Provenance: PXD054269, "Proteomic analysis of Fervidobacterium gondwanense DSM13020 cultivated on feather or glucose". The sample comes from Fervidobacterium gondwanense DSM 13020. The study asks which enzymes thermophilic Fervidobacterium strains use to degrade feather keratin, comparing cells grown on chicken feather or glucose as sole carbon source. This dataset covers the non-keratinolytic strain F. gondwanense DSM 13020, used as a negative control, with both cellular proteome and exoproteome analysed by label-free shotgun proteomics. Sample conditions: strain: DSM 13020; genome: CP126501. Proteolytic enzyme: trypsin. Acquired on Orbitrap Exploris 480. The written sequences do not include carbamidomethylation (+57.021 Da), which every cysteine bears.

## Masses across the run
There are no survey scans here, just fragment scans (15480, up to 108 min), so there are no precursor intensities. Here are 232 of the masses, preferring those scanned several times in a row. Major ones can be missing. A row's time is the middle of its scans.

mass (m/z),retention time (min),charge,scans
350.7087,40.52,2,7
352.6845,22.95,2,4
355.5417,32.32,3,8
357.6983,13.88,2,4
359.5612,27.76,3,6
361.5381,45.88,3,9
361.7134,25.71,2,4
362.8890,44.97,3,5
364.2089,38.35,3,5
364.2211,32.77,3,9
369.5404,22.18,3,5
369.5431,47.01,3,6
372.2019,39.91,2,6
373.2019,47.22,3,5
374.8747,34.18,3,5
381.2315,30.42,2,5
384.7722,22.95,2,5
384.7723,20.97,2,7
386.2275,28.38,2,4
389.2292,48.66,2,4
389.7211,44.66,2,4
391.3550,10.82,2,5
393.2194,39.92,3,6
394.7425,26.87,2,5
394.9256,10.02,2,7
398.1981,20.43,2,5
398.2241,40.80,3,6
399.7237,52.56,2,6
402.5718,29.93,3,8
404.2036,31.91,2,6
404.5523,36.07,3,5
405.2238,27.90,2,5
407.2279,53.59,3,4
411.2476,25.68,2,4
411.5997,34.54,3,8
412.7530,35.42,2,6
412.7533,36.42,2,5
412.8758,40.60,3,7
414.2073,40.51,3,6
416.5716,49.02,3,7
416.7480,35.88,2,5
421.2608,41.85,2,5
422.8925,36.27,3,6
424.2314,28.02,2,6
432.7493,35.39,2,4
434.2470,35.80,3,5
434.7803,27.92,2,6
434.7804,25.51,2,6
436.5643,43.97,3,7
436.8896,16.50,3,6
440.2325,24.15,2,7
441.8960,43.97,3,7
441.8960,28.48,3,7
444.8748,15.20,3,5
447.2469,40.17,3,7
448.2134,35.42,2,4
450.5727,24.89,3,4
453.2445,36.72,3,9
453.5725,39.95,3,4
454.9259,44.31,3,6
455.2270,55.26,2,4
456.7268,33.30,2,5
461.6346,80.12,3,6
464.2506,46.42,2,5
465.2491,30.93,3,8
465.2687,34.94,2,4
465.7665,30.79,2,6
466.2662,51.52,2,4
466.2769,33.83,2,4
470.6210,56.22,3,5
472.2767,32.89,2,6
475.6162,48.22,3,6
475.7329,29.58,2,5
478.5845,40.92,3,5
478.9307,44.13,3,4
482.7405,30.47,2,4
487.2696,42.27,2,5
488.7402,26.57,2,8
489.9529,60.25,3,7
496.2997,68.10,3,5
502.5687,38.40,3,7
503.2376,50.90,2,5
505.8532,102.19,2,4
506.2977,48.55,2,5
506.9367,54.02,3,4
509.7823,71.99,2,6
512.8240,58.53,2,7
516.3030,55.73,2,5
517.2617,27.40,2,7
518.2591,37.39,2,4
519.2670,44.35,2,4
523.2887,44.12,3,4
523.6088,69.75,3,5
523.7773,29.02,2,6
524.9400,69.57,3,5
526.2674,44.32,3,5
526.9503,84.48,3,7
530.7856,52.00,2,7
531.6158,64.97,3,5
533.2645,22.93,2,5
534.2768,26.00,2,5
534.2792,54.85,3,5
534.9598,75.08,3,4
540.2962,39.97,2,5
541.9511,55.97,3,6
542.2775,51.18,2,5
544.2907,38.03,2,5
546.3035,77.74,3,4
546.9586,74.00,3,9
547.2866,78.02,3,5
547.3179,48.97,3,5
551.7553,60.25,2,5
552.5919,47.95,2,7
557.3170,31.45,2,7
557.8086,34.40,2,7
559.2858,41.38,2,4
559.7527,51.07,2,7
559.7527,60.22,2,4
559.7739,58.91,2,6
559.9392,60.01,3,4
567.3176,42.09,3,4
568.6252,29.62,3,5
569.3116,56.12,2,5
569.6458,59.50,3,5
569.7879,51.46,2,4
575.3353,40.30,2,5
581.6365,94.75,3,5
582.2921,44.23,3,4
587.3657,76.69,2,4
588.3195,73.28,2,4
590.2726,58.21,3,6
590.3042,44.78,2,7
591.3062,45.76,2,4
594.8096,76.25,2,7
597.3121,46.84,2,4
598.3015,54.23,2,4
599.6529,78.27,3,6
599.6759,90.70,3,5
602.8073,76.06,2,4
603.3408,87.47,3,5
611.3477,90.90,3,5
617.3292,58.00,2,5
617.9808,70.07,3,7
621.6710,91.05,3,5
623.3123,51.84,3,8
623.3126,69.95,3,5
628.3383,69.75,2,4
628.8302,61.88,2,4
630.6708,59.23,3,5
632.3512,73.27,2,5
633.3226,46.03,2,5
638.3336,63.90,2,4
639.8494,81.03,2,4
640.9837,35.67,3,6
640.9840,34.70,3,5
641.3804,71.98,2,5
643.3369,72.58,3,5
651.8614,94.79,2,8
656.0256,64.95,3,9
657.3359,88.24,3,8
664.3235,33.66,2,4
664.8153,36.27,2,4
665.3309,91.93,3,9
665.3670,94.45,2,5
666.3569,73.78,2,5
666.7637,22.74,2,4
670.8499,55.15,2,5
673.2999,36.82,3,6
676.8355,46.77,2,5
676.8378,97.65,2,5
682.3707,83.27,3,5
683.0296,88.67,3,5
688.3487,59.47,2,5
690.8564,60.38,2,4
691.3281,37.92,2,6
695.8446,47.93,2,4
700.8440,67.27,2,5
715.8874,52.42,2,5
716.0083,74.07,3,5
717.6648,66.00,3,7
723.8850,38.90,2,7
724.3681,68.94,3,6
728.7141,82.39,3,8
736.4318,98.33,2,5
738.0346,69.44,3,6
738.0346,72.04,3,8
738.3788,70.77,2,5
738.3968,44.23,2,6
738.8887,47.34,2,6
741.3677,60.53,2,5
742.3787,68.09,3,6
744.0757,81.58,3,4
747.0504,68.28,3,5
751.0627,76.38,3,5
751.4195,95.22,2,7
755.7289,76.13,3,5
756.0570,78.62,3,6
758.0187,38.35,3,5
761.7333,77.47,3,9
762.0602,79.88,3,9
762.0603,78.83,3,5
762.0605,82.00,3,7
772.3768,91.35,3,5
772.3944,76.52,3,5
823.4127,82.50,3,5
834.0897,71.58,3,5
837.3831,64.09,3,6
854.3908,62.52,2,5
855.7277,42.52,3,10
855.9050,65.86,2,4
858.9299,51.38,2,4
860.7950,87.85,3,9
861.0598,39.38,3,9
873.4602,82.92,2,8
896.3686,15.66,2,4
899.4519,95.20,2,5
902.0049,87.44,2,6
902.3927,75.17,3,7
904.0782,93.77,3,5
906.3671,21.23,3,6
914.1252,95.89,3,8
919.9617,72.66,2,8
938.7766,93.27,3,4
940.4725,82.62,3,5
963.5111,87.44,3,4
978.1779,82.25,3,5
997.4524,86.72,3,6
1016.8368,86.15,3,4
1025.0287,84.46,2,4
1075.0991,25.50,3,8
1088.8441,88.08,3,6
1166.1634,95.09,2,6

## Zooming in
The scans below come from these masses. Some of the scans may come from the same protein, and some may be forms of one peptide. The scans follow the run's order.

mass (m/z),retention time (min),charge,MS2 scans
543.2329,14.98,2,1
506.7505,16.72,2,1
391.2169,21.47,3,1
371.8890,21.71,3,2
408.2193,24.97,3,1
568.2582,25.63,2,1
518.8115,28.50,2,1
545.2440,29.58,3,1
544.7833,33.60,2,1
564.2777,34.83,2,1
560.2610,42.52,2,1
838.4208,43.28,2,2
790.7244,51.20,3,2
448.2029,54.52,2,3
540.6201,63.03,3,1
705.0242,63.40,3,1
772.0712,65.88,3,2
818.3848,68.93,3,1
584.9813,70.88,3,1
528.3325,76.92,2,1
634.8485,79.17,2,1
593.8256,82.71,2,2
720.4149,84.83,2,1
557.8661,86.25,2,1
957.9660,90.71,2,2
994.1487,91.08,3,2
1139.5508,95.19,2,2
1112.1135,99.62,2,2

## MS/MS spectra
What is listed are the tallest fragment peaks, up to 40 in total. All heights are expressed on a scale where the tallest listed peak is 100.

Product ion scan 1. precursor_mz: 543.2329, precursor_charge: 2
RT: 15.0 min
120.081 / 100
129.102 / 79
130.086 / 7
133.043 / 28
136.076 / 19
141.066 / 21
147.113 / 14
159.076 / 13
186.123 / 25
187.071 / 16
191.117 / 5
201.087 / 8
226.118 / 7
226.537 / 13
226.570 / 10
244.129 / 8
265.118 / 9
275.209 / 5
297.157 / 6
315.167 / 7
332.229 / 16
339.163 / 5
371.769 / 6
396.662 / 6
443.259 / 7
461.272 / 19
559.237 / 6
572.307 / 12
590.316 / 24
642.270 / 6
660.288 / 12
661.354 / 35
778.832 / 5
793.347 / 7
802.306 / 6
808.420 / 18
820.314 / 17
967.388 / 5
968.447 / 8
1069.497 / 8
Identified fragments: 147.11 y1 | 793.35 y7 | 129.10 y1-18 | 130.09 y1-17 | 244.13 y2-17 | 265.12 a2 | 133.04 immonium C(cam) | 136.08 immonium Y
Possible peptides:
  YECTVDGNK [90%]
Protein: Succinyl-diaminopimelate desuccinylase (SAMN02745226_01024, A0A1M7SL52)
Looks chimeric with: ADDKETCFAEEGKK (3+), giving 187.07 b2 | 275.21 y2 | 332.23 y3 | 461.27 y4 | 559.24 b5 | 590.32 y5 | 660.29 b6 | 661.35 y6 | 808.42 y7 | 820.31 b7 | 967.39 b8 | 968.45 y8 | 1069.50 y9

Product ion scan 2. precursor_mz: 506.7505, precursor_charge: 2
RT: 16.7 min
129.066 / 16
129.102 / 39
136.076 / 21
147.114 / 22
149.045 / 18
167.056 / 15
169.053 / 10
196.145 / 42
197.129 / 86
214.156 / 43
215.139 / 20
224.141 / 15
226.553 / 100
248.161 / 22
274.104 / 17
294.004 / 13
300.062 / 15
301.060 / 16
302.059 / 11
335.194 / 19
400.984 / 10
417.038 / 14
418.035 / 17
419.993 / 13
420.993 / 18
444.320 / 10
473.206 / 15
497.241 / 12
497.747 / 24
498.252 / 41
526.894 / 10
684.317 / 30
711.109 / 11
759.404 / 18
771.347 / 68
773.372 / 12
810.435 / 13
Identified fragments: 147.11 y1 | 248.16 y2 | 335.19 y3 | 498.25 y4 | 684.32 y6 | 771.35 y7 | 129.10 y1-18 | 224.14 b2-18 | 497.24 b5-18 | 214.16 a2 | 497.75 prec-18^2 | 274.10 SGE internal | 136.08 immonium Y
Possible peptides:
  QISGEYSTK [99%]
Protein: Succinyl-diaminopimelate desuccinylase (SAMN02745226_01024, A0A1M7SL52)

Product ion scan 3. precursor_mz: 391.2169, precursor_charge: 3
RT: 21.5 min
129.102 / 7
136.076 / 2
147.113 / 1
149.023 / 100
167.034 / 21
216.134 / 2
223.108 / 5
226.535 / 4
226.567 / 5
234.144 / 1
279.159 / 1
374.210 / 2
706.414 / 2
Identified fragments: 147.11 y1 | 234.14 y2 | 706.41 y6 | 129.10 y1-18 | 216.13 y2-18 | 223.11 a2 | 136.08 immonium Y
Possible peptides:
  SYSKPLYVSK [90%]
Protein: Succinyl-diaminopimelate desuccinylase (SAMN02745226_01024, A0A1M7SL52)

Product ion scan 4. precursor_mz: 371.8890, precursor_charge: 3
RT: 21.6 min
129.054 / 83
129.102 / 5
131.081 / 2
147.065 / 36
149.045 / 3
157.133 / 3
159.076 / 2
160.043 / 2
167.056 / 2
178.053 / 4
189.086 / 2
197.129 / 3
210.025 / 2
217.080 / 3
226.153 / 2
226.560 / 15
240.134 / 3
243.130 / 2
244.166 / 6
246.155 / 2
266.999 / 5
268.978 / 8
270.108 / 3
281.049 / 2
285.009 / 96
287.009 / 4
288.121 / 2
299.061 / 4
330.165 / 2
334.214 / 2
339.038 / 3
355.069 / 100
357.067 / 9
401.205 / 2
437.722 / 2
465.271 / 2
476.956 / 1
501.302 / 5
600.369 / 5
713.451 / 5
Identified fragments: 244.17 y2 | 501.30 y4 | 600.37 y5 | 713.45 y6 | 465.27 y8^2 | 401.21 b4 | 129.10 y1-18 | 226.15 y2-18 | 157.13 a2
Possible peptides:
  IASELVEKPK [90%]
Protein: Succinyl-diaminopimelate desuccinylase (SAMN02745226_01024, A0A1M7SL52)

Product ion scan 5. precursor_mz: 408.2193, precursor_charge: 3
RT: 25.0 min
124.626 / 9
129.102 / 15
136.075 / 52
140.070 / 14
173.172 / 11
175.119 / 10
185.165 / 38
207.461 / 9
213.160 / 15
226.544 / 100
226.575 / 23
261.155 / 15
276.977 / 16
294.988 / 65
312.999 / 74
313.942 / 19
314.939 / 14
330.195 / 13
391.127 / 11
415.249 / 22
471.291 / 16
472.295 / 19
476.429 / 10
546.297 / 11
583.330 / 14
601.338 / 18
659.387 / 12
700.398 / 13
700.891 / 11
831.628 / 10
Identified fragments: 175.12 y1 | 546.30 y4 | 659.39 y5 | 330.20 y5^2 | 415.25 y7^2 | 136.08 immonium Y
Possible peptides:
  ETYGLINKER [90%]
Protein: Phosphoglycerate dehydrogenase (SAMN02745226_00020, A0A1M7RR89)

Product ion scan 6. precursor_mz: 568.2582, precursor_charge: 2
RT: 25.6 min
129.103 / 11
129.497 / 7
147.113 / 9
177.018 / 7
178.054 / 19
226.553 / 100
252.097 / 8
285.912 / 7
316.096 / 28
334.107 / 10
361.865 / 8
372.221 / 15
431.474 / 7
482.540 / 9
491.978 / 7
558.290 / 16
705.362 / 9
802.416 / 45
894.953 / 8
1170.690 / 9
Identified fragments: 147.11 y1 | 372.22 y4 | 558.29 y6 | 705.36 y7 | 802.42 y8 | 334.11 b3 | 129.10 y1-18 | 316.10 b3-18
Possible peptides:
  EGM[Oxidation]PFGEGPAK [99%]
Protein: Succinyl-diaminopimelate desuccinylase (SAMN02745226_01024, A0A1M7SL52)

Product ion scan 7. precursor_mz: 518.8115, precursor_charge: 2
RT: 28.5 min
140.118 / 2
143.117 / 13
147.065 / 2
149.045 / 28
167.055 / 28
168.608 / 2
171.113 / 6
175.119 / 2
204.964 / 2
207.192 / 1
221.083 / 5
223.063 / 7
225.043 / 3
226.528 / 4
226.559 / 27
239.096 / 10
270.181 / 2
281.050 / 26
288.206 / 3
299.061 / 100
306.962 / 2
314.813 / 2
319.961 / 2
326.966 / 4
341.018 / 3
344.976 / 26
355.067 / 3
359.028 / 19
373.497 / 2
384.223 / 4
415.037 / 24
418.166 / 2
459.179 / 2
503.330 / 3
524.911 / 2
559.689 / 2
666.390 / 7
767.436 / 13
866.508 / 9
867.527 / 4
Identified fragments: 175.12 y1 | 503.33 y4 | 666.39 y5 | 767.44 y6 | 384.22 y6^2 | 866.51 y7 | 171.11 b2 | 270.18 b3 | 143.12 a2
Possible peptides:
  GIVTYSIKR [90%]
Protein: Succinyl-diaminopimelate desuccinylase (SAMN02745226_01024, A0A1M7SL52)

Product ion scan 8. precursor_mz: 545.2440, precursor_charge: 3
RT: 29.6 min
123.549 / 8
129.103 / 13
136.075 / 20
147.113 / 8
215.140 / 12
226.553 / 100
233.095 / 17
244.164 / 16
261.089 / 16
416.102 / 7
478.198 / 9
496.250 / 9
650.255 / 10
Identified fragments: 147.11 y1 | 244.16 y2 | 496.25 y4 | 261.09 b2 | 129.10 y1-18 | 233.10 a2 | 136.08 immonium Y
Possible peptides:
  MEIDYEQTQDHPK [90%]
Protein: Putative redox protein (SAMN02745226_00980, A0A1M7SK53)

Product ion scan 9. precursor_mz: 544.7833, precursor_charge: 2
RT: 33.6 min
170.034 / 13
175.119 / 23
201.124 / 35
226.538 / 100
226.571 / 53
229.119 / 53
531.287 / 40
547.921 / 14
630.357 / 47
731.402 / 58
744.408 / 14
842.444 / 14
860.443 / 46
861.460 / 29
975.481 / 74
Identified fragments: 175.12 y1 | 531.29 y4 | 630.36 y5 | 731.40 y6 | 860.44 y7 | 975.48 y8 | 229.12 b2 | 842.44 y7-18 | 201.12 a2
Possible peptides:
  IDETVENIR [99%]
Protein: Phosphoglycerate dehydrogenase (SAMN02745226_00020, A0A1M7RR89)

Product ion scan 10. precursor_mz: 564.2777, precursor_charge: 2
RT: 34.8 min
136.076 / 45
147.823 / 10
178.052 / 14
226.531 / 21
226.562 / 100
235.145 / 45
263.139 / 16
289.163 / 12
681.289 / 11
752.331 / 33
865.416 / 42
Identified fragments: 289.16 y2 | 681.29 y5 | 752.33 y6 | 865.42 y7 | 263.14 b2 | 235.15 a2 | 136.08 immonium Y
Possible peptides:
  VYLANYDNR [99%]
Protein: Uncharacterized protein (SAMN02745226_00535, A0A1M7S630)

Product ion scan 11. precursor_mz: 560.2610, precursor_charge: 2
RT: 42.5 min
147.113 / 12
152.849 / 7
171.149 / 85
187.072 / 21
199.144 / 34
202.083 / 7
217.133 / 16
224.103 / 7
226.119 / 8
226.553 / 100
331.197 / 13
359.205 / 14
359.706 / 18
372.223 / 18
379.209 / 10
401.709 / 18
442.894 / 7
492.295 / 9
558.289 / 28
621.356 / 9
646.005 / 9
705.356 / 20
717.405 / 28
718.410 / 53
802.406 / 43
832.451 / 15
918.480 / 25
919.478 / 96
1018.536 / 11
Relative to scan 6, this peptide measures about 15.99 Da lighter. The peaks in common include scan 6's y1, y4, y6, y7 and y8.
Identified fragments: 147.11 y1 | 372.22 y4 | 558.29 y6 | 705.36 y7 | 802.41 y8 | 401.71 y8^2 | 187.07 b2 | 226.12 GPA internal
Possible peptides:
  EGMPFGEGPAK [99%]
Protein: Succinyl-diaminopimelate desuccinylase (SAMN02745226_01024, A0A1M7SL52)
Looks chimeric with: VVSNPQLGFR (2+), giving 199.14 b2 | 379.21 y3 | 492.30 y4 | 717.41 y6 | 918.48 y8

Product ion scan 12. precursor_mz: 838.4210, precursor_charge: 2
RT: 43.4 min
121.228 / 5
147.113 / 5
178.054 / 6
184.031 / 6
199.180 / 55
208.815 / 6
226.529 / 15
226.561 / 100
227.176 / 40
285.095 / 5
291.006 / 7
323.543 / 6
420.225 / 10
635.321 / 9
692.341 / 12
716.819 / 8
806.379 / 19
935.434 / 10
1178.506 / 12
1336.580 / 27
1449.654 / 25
Identified fragments: 147.11 y1 | 420.23 y3 | 635.32 y5 | 692.34 y6 | 806.38 y7 | 935.43 y8 | 1178.51 y10 | 1336.58 y12 | 1449.65 y13 | 227.18 b2 | 716.82 y13-17^2 | 199.18 a2
Possible peptides:
  IILGTNEENGSQCLK [99%]
Protein: Succinyl-diaminopimelate desuccinylase (SAMN02745226_01024, A0A1M7SL52)

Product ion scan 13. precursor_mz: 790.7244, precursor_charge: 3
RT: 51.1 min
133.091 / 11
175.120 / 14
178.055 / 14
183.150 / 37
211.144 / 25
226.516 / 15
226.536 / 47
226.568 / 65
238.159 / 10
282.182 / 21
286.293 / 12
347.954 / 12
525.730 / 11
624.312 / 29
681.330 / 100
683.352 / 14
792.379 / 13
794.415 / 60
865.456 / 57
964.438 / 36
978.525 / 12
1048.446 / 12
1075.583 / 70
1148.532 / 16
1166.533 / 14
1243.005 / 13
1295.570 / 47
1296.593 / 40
Identified fragments: 175.12 y1 | 624.31 y6 | 681.33 y7 | 794.42 y8 | 865.46 y9 | 978.53 y10 | 1075.58 y11 | 792.38 b6 | 964.44 b8 | 1166.53 b10 | 1295.57 b11 | 1048.45 b9-17 | 1148.53 b10-18 | 183.15 PL-28 internal | 211.14 PL internal | 282.18 PLA internal
Possible peptides:
  IYREETGDTTEPLAIGGGTYAR [90%]
Protein: Succinyl-diaminopimelate desuccinylase (SAMN02745226_01024, A0A1M7SL52)

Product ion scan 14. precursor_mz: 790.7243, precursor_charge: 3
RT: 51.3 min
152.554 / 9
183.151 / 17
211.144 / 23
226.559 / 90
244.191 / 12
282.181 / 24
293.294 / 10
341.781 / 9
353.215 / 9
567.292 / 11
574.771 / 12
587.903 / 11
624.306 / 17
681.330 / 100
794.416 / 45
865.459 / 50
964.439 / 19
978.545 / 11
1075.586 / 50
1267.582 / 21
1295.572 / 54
The same precursor as scan 13 and at about the same time. Shared peaks include that scan's b8, b11, y6, y7, y8, y9, y10 and y11.
Identified fragments: 567.29 y5 | 624.31 y6 | 681.33 y7 | 794.42 y8 | 865.46 y9 | 978.55 y10 | 1075.59 y11 | 964.44 b8 | 1295.57 b11 | 574.77 b10-18^2 | 1267.58 a11 | 183.15 PL-28 internal | 211.14 PL internal | 282.18 PLA internal
Possible peptides:
  IYREETGDTTEPLAIGGGTYAR [90%]
Protein: Succinyl-diaminopimelate desuccinylase (SAMN02745226_01024, A0A1M7SL52)

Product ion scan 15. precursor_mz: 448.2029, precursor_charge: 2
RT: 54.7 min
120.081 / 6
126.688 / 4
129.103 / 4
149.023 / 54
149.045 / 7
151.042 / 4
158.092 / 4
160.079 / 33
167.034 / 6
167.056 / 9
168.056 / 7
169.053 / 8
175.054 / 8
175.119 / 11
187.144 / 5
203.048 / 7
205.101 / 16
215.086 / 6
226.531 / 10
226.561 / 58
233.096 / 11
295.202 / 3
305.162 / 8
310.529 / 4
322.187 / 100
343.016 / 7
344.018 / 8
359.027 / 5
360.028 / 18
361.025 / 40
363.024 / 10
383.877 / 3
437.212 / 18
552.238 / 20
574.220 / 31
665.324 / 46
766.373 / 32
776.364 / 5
Identified fragments: 175.12 y1 | 322.19 y2 | 437.21 y3 | 552.24 y4 | 574.22 b5 | 158.09 y1-17 | 305.16 y2-17 | 120.08 immonium F
Possible peptides:
  M[Oxidation]PVDDFR [98%]
Protein: Uncharacterized protein (SAMN02745226_00535, A0A1M7S630)

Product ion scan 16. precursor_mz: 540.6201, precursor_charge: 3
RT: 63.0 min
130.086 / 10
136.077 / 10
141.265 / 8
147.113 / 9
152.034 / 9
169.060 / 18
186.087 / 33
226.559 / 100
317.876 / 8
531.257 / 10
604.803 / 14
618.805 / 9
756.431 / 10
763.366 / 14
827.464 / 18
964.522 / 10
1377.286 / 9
Identified fragments: 147.11 y1 | 756.43 y6 | 827.46 y7 | 964.52 y8 | 604.80 y10^2 | 186.09 b2 | 130.09 y1-17 | 169.06 b2-17 | 136.08 immonium Y
Possible peptides:
  GQIIDEHALYYGLK [90%]
Protein: Phosphoglycerate dehydrogenase (SAMN02745226_00020, A0A1M7RR89)

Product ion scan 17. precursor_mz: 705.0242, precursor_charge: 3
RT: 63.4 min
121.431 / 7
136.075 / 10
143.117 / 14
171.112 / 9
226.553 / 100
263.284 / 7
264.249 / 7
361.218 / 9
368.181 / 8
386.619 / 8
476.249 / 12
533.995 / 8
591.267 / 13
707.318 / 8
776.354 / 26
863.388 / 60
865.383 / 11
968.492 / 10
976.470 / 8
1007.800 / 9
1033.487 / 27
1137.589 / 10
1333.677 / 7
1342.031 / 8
Identified fragments: 361.22 y3 | 476.25 y4 | 591.27 y5 | 776.35 y7 | 863.39 y8 | 976.47 y9 | 1033.49 y10 | 171.11 b2 | 1137.59 b11 | 143.12 a2 | 136.08 immonium Y
Possible peptides:
  LGKDYYGIGLGISGQDDVSR [90%]
Protein: Succinyl-diaminopimelate desuccinylase (SAMN02745226_01024, A0A1M7SL52)

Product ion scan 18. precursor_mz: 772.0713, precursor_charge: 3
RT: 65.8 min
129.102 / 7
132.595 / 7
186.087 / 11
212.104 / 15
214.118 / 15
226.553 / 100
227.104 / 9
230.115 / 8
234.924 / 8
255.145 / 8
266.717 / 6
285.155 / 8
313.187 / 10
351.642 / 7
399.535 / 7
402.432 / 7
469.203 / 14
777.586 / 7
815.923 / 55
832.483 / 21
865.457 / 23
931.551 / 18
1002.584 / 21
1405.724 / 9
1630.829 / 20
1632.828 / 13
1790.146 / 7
Identified fragments: 832.48 y7 | 931.55 y8 | 1002.58 y9 | 1630.83 y14 | 815.92 y14^2 | 865.46 y15^2 | 230.12 b3 | 129.10 y1-18 | 212.10 b3-18 | 469.20 b6-17 | 186.09 AN internal | 214.12 NV internal | 227.10 PE internal | 285.16 ANV internal | 313.19 NVV internal
Possible peptides:
  AGTAANVVPEECIAVLETDKVK [90%]
Protein: Succinyl-diaminopimelate desuccinylase (SAMN02745226_01024, A0A1M7SL52)

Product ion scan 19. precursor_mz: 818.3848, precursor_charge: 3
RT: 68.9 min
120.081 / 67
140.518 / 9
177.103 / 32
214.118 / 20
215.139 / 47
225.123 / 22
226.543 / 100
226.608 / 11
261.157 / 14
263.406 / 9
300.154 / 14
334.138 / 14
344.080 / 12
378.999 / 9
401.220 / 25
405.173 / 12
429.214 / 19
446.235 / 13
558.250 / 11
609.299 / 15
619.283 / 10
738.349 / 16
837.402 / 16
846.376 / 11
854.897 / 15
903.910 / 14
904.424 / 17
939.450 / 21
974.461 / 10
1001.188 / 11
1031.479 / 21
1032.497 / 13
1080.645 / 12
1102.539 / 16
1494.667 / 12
Identified fragments: 261.16 y3 | 446.24 y5 | 609.30 y6 | 738.35 y7 | 837.40 y8 | 974.46 y9 | 1031.48 y10 | 1102.54 y11 | 1494.67 y14 | 903.91 y17^2 | 939.45 y18^2 | 300.15 b3 | 225.12 b2-18 | 429.21 b4-18 | 558.25 b5-18 | 215.14 a2 | 214.12 VN internal | 334.14 GFE internal | 405.17 GFEA internal | 120.08 immonium F
Possible peptides:
  ELGFEAVNVDNYAGHVEYGQGGK [99%]
Protein: Succinyl-diaminopimelate desuccinylase (SAMN02745226_01024, A0A1M7SL52)

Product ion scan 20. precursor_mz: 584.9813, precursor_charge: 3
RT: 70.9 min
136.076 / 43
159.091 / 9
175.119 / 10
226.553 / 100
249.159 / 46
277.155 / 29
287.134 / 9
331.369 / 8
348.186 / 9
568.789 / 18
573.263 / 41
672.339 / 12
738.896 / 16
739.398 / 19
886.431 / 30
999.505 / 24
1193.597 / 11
Identified fragments: 175.12 y1 | 573.26 y5 | 287.13 y5^2 | 672.34 y6 | 886.43 y8 | 999.51 y9 | 568.79 y10^2 | 1193.60 y11 | 738.90 y14^2 | 277.16 b2 | 348.19 b3 | 249.16 a2 | 136.08 immonium Y | 739.40 y14^2 13C
Possible peptides:
  LYAVLGHLDVVPEGDR [99%]
Protein: Succinyl-diaminopimelate desuccinylase (SAMN02745226_01024, A0A1M7SL52)

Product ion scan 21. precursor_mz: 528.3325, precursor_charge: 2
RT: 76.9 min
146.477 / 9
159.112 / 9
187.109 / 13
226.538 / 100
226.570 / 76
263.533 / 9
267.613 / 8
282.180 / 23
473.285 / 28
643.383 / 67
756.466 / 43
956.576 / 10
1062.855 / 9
Identified fragments: 473.29 y5 | 643.38 y7 | 756.47 y8 | 956.58 y10 | 187.11 b2 | 282.18 b3-18 | 159.11 a2
Possible peptides:
  VSILGLGAIGR [99%]
Protein: Phosphoglycerate dehydrogenase (SAMN02745226_00020, A0A1M7RR89)

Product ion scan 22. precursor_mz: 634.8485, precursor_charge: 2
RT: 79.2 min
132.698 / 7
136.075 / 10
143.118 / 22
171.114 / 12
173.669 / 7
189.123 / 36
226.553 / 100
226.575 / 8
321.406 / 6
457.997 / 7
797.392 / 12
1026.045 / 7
Identified fragments: 189.12 y2 | 171.11 b2 | 797.39 b7 | 143.12 a2 | 136.08 immonium Y
Possible peptides:
  LGKDYYGIGLGI [85%]
  none of these [15%]
Protein: Succinyl-diaminopimelate desuccinylase (SAMN02745226_01024, A0A1M7SL52)

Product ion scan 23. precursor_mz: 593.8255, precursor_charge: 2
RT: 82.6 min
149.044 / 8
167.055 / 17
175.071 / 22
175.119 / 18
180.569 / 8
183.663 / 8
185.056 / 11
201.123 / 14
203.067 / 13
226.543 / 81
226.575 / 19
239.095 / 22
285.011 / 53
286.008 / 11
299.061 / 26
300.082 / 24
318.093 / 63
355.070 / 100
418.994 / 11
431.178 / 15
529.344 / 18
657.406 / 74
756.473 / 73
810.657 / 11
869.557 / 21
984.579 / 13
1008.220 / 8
Identified fragments: 175.12 y1 | 529.34 y4 | 657.41 y5 | 756.47 y6 | 869.56 y7 | 984.58 y8 | 203.07 b2 | 318.09 b3 | 431.18 b4 | 185.06 b2-18 | 300.08 b3-18 | 175.07 a2
Possible peptides:
  DSDLVQQLLR [99%]
Protein: Succinyl-diaminopimelate desuccinylase (SAMN02745226_01024, A0A1M7SL52)

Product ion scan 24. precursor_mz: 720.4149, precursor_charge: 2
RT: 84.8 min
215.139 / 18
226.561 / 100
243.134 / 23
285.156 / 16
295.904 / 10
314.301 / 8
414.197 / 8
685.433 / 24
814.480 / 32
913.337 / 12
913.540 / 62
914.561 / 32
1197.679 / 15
Identified fragments: 685.43 y6 | 814.48 y7 | 913.54 y8 | 1197.68 y11 | 243.13 b2 | 414.20 b4 | 215.14 a2 | 285.16 NGI internal
Possible peptides:
  LENGIVEAVINIR [90%]
Protein: Succinyl-diaminopimelate desuccinylase (SAMN02745226_01024, A0A1M7SL52)

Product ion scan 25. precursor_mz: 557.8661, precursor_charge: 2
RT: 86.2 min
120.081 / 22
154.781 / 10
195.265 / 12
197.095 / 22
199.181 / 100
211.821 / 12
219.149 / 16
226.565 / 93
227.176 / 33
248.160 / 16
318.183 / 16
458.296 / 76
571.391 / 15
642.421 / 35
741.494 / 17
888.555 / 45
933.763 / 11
Identified fragments: 248.16 y2 | 458.30 y4 | 571.39 y5 | 642.42 y6 | 741.49 y7 | 888.56 y8 | 227.18 b2 | 199.18 a2 | 318.18 FVA internal | 120.08 immonium F
Possible peptides:
  IIFVALPLTK [99%]
Protein: Phosphoglycerate dehydrogenase (SAMN02745226_00020, A0A1M7RR89)

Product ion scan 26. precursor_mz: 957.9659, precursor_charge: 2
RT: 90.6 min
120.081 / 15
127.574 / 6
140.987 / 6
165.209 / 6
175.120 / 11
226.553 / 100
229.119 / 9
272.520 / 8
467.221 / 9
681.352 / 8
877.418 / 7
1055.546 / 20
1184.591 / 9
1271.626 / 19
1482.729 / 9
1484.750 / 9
Identified fragments: 175.12 y1 | 467.22 y3 | 681.35 y5 | 1055.55 y8 | 1184.59 y9 | 1271.63 y10 | 1482.73 y12 | 229.12 b2 | 120.08 immonium F
Possible peptides:
  IDFGPNSEVFQTLYER [99%]
Protein: Succinyl-diaminopimelate desuccinylase (SAMN02745226_01024, A0A1M7SL52)

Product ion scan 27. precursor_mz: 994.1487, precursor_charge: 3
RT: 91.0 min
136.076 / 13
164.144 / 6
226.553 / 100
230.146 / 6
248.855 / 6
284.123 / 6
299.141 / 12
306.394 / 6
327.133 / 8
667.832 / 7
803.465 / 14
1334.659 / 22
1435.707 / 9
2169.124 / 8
Identified fragments: 803.47 y7 | 1334.66 y12 | 667.83 y12^2 | 1435.71 y13 | 327.13 b2 | 299.14 a2 | 284.12 PDA internal | 136.08 immonium Y
Possible peptides:
  YYFTKEPYPDAAVTPDGDFPLVFAEK [60%]
  none of these [40%]
Protein: Succinyl-diaminopimelate desuccinylase (SAMN02745226_01024, A0A1M7SL52), if the peptide is right

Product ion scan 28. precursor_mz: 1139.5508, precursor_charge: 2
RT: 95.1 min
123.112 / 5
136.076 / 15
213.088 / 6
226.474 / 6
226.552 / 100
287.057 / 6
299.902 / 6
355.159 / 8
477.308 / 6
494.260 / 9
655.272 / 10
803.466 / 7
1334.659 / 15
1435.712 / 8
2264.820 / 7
Identified fragments: 494.26 y4 | 803.47 y7 | 1334.66 y12 | 1435.71 y13 | 655.27 b6-18 | 355.16 PDAA internal | 136.08 immonium Y
Possible peptides:
  EPYPDAAVTPDGDFPLVFAEK [60%]
  none of these [40%]
Protein: Succinyl-diaminopimelate desuccinylase (SAMN02745226_01024, A0A1M7SL52), if the peptide is right

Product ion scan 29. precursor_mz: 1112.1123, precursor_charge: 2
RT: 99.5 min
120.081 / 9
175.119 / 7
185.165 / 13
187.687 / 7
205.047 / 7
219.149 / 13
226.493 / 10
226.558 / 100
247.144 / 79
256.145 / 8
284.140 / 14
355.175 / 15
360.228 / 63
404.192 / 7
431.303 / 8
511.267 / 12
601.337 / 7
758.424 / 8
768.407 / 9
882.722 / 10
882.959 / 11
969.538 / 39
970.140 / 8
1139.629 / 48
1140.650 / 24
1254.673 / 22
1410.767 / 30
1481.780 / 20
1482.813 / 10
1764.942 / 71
Identified fragments: 175.12 y1 | 404.19 y3 | 1139.63 y10 | 1410.77 y13 | 1481.78 y14 | 1764.94 y16 | 882.96 y16^2 | 247.14 b2 | 360.23 b3 | 969.54 b9 | 1254.67 b12 | 219.15 a2 | 256.15 PW-28 internal | 284.14 PW internal | 355.18 PWA internal | 511.27 PWAGV internal | 120.08 immonium F
Possible peptides:
  FVLVPWAGVN[Deamidated]GLPLELLNDR [99%]
Protein: Phosphoglycerate dehydrogenase (SAMN02745226_00020, A0A1M7RR89)

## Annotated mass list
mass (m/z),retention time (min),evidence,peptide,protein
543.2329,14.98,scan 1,YECTVDGNK,Succinyl-diaminopimelate desuccinylase (A0A1M7SL52)
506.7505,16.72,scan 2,QISGEYSTK,Succinyl-diaminopimelate desuccinylase (A0A1M7SL52)
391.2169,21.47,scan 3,SYSKPLYVSK,Succinyl-diaminopimelate desuccinylase (A0A1M7SL52)
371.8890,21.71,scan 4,IASELVEKPK,Succinyl-diaminopimelate desuccinylase (A0A1M7SL52)
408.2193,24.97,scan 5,ETYGLINKER,Phosphoglycerate dehydrogenase (A0A1M7RR89)
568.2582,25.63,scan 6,EGM[Oxidation]PFGEGPAK,Succinyl-diaminopimelate desuccinylase (A0A1M7SL52)
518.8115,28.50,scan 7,GIVTYSIKR,Succinyl-diaminopimelate desuccinylase (A0A1M7SL52)
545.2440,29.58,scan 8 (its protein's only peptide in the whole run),MEIDYEQTQDHPK,Putative redox protein (A0A1M7SK53) (rests on one peptide)
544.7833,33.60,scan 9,IDETVENIR,Phosphoglycerate dehydrogenase (A0A1M7RR89)
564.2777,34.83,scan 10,VYLANYDNR,Uncharacterized protein (A0A1M7S630)
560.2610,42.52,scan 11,EGMPFGEGPAK,Succinyl-diaminopimelate desuccinylase (A0A1M7SL52)
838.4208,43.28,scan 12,IILGTNEENGSQCLK,Succinyl-diaminopimelate desuccinylase (A0A1M7SL52)
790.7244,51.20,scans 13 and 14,IYREETGDTTEPLAIGGGTYAR,Succinyl-diaminopimelate desuccinylase (A0A1M7SL52)
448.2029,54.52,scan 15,M[Oxidation]PVDDFR,Uncharacterized protein (A0A1M7S630)
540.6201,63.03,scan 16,GQIIDEHALYYGLK,Phosphoglycerate dehydrogenase (A0A1M7RR89)
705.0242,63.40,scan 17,LGKDYYGIGLGISGQDDVSR,Succinyl-diaminopimelate desuccinylase (A0A1M7SL52)
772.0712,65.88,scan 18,AGTAANVVPEECIAVLETDKVK,Succinyl-diaminopimelate desuccinylase (A0A1M7SL52)
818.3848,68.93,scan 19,ELGFEAVNVDNYAGHVEYGQGGK,Succinyl-diaminopimelate desuccinylase (A0A1M7SL52)
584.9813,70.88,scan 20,LYAVLGHLDVVPEGDR,Succinyl-diaminopimelate desuccinylase (A0A1M7SL52)
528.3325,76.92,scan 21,VSILGLGAIGR,Phosphoglycerate dehydrogenase (A0A1M7RR89)
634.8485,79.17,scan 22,LGKDYYGIGLGI,Succinyl-diaminopimelate desuccinylase (A0A1M7SL52)
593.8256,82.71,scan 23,DSDLVQQLLR,Succinyl-diaminopimelate desuccinylase (A0A1M7SL52)
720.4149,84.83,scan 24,LENGIVEAVINIR,Succinyl-diaminopimelate desuccinylase (A0A1M7SL52)
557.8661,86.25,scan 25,IIFVALPLTK,Phosphoglycerate dehydrogenase (A0A1M7RR89)
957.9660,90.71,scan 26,IDFGPNSEVFQTLYER,Succinyl-diaminopimelate desuccinylase (A0A1M7SL52)
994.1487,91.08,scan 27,YYFTKEPYPDAAVTPDGDFPLVFAEK (uncertain),"Succinyl-diaminopimelate desuccinylase (A0A1M7SL52), if the peptide is right"
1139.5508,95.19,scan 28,EPYPDAAVTPDGDFPLVFAEK (uncertain),"Succinyl-diaminopimelate desuccinylase (A0A1M7SL52), if the peptide is right"
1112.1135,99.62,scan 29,FVLVPWAGVN[Deamidated]GLPLELLNDR,Phosphoglycerate dehydrogenase (A0A1M7RR89)

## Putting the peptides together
- Scans 1, 2, 3, 4, 6, 7, 11, 12, 13, 14, 17, 18, 19, 20, 22, 23, 24 and 26: 16 peptides of Succinyl-diaminopimelate desuccinylase (SAMN02745226_01024, A0A1M7SL52). These scans cover residues 37-47, 58-96, 134-143, 148-162, 189-206, 212-233, 248-256, 288-323, 334-346 and 373-414 of its 463 residues. Scans 27 and 28 may belong here too.
- Scans 5, 9, 16, 21, 25 and 29: 6 peptides of Phosphoglycerate dehydrogenase (SAMN02745226_00020, A0A1M7RR89). These scans cover residues 66-85, 147-157, 199-218, 233-246 and 300-308 of its 326 residues.
- Scans 10 and 15: 2 peptides of Uncharacterized protein (SAMN02745226_00535, A0A1M7S630). These scans cover residues 193-199 and 384-392 of its 868 residues.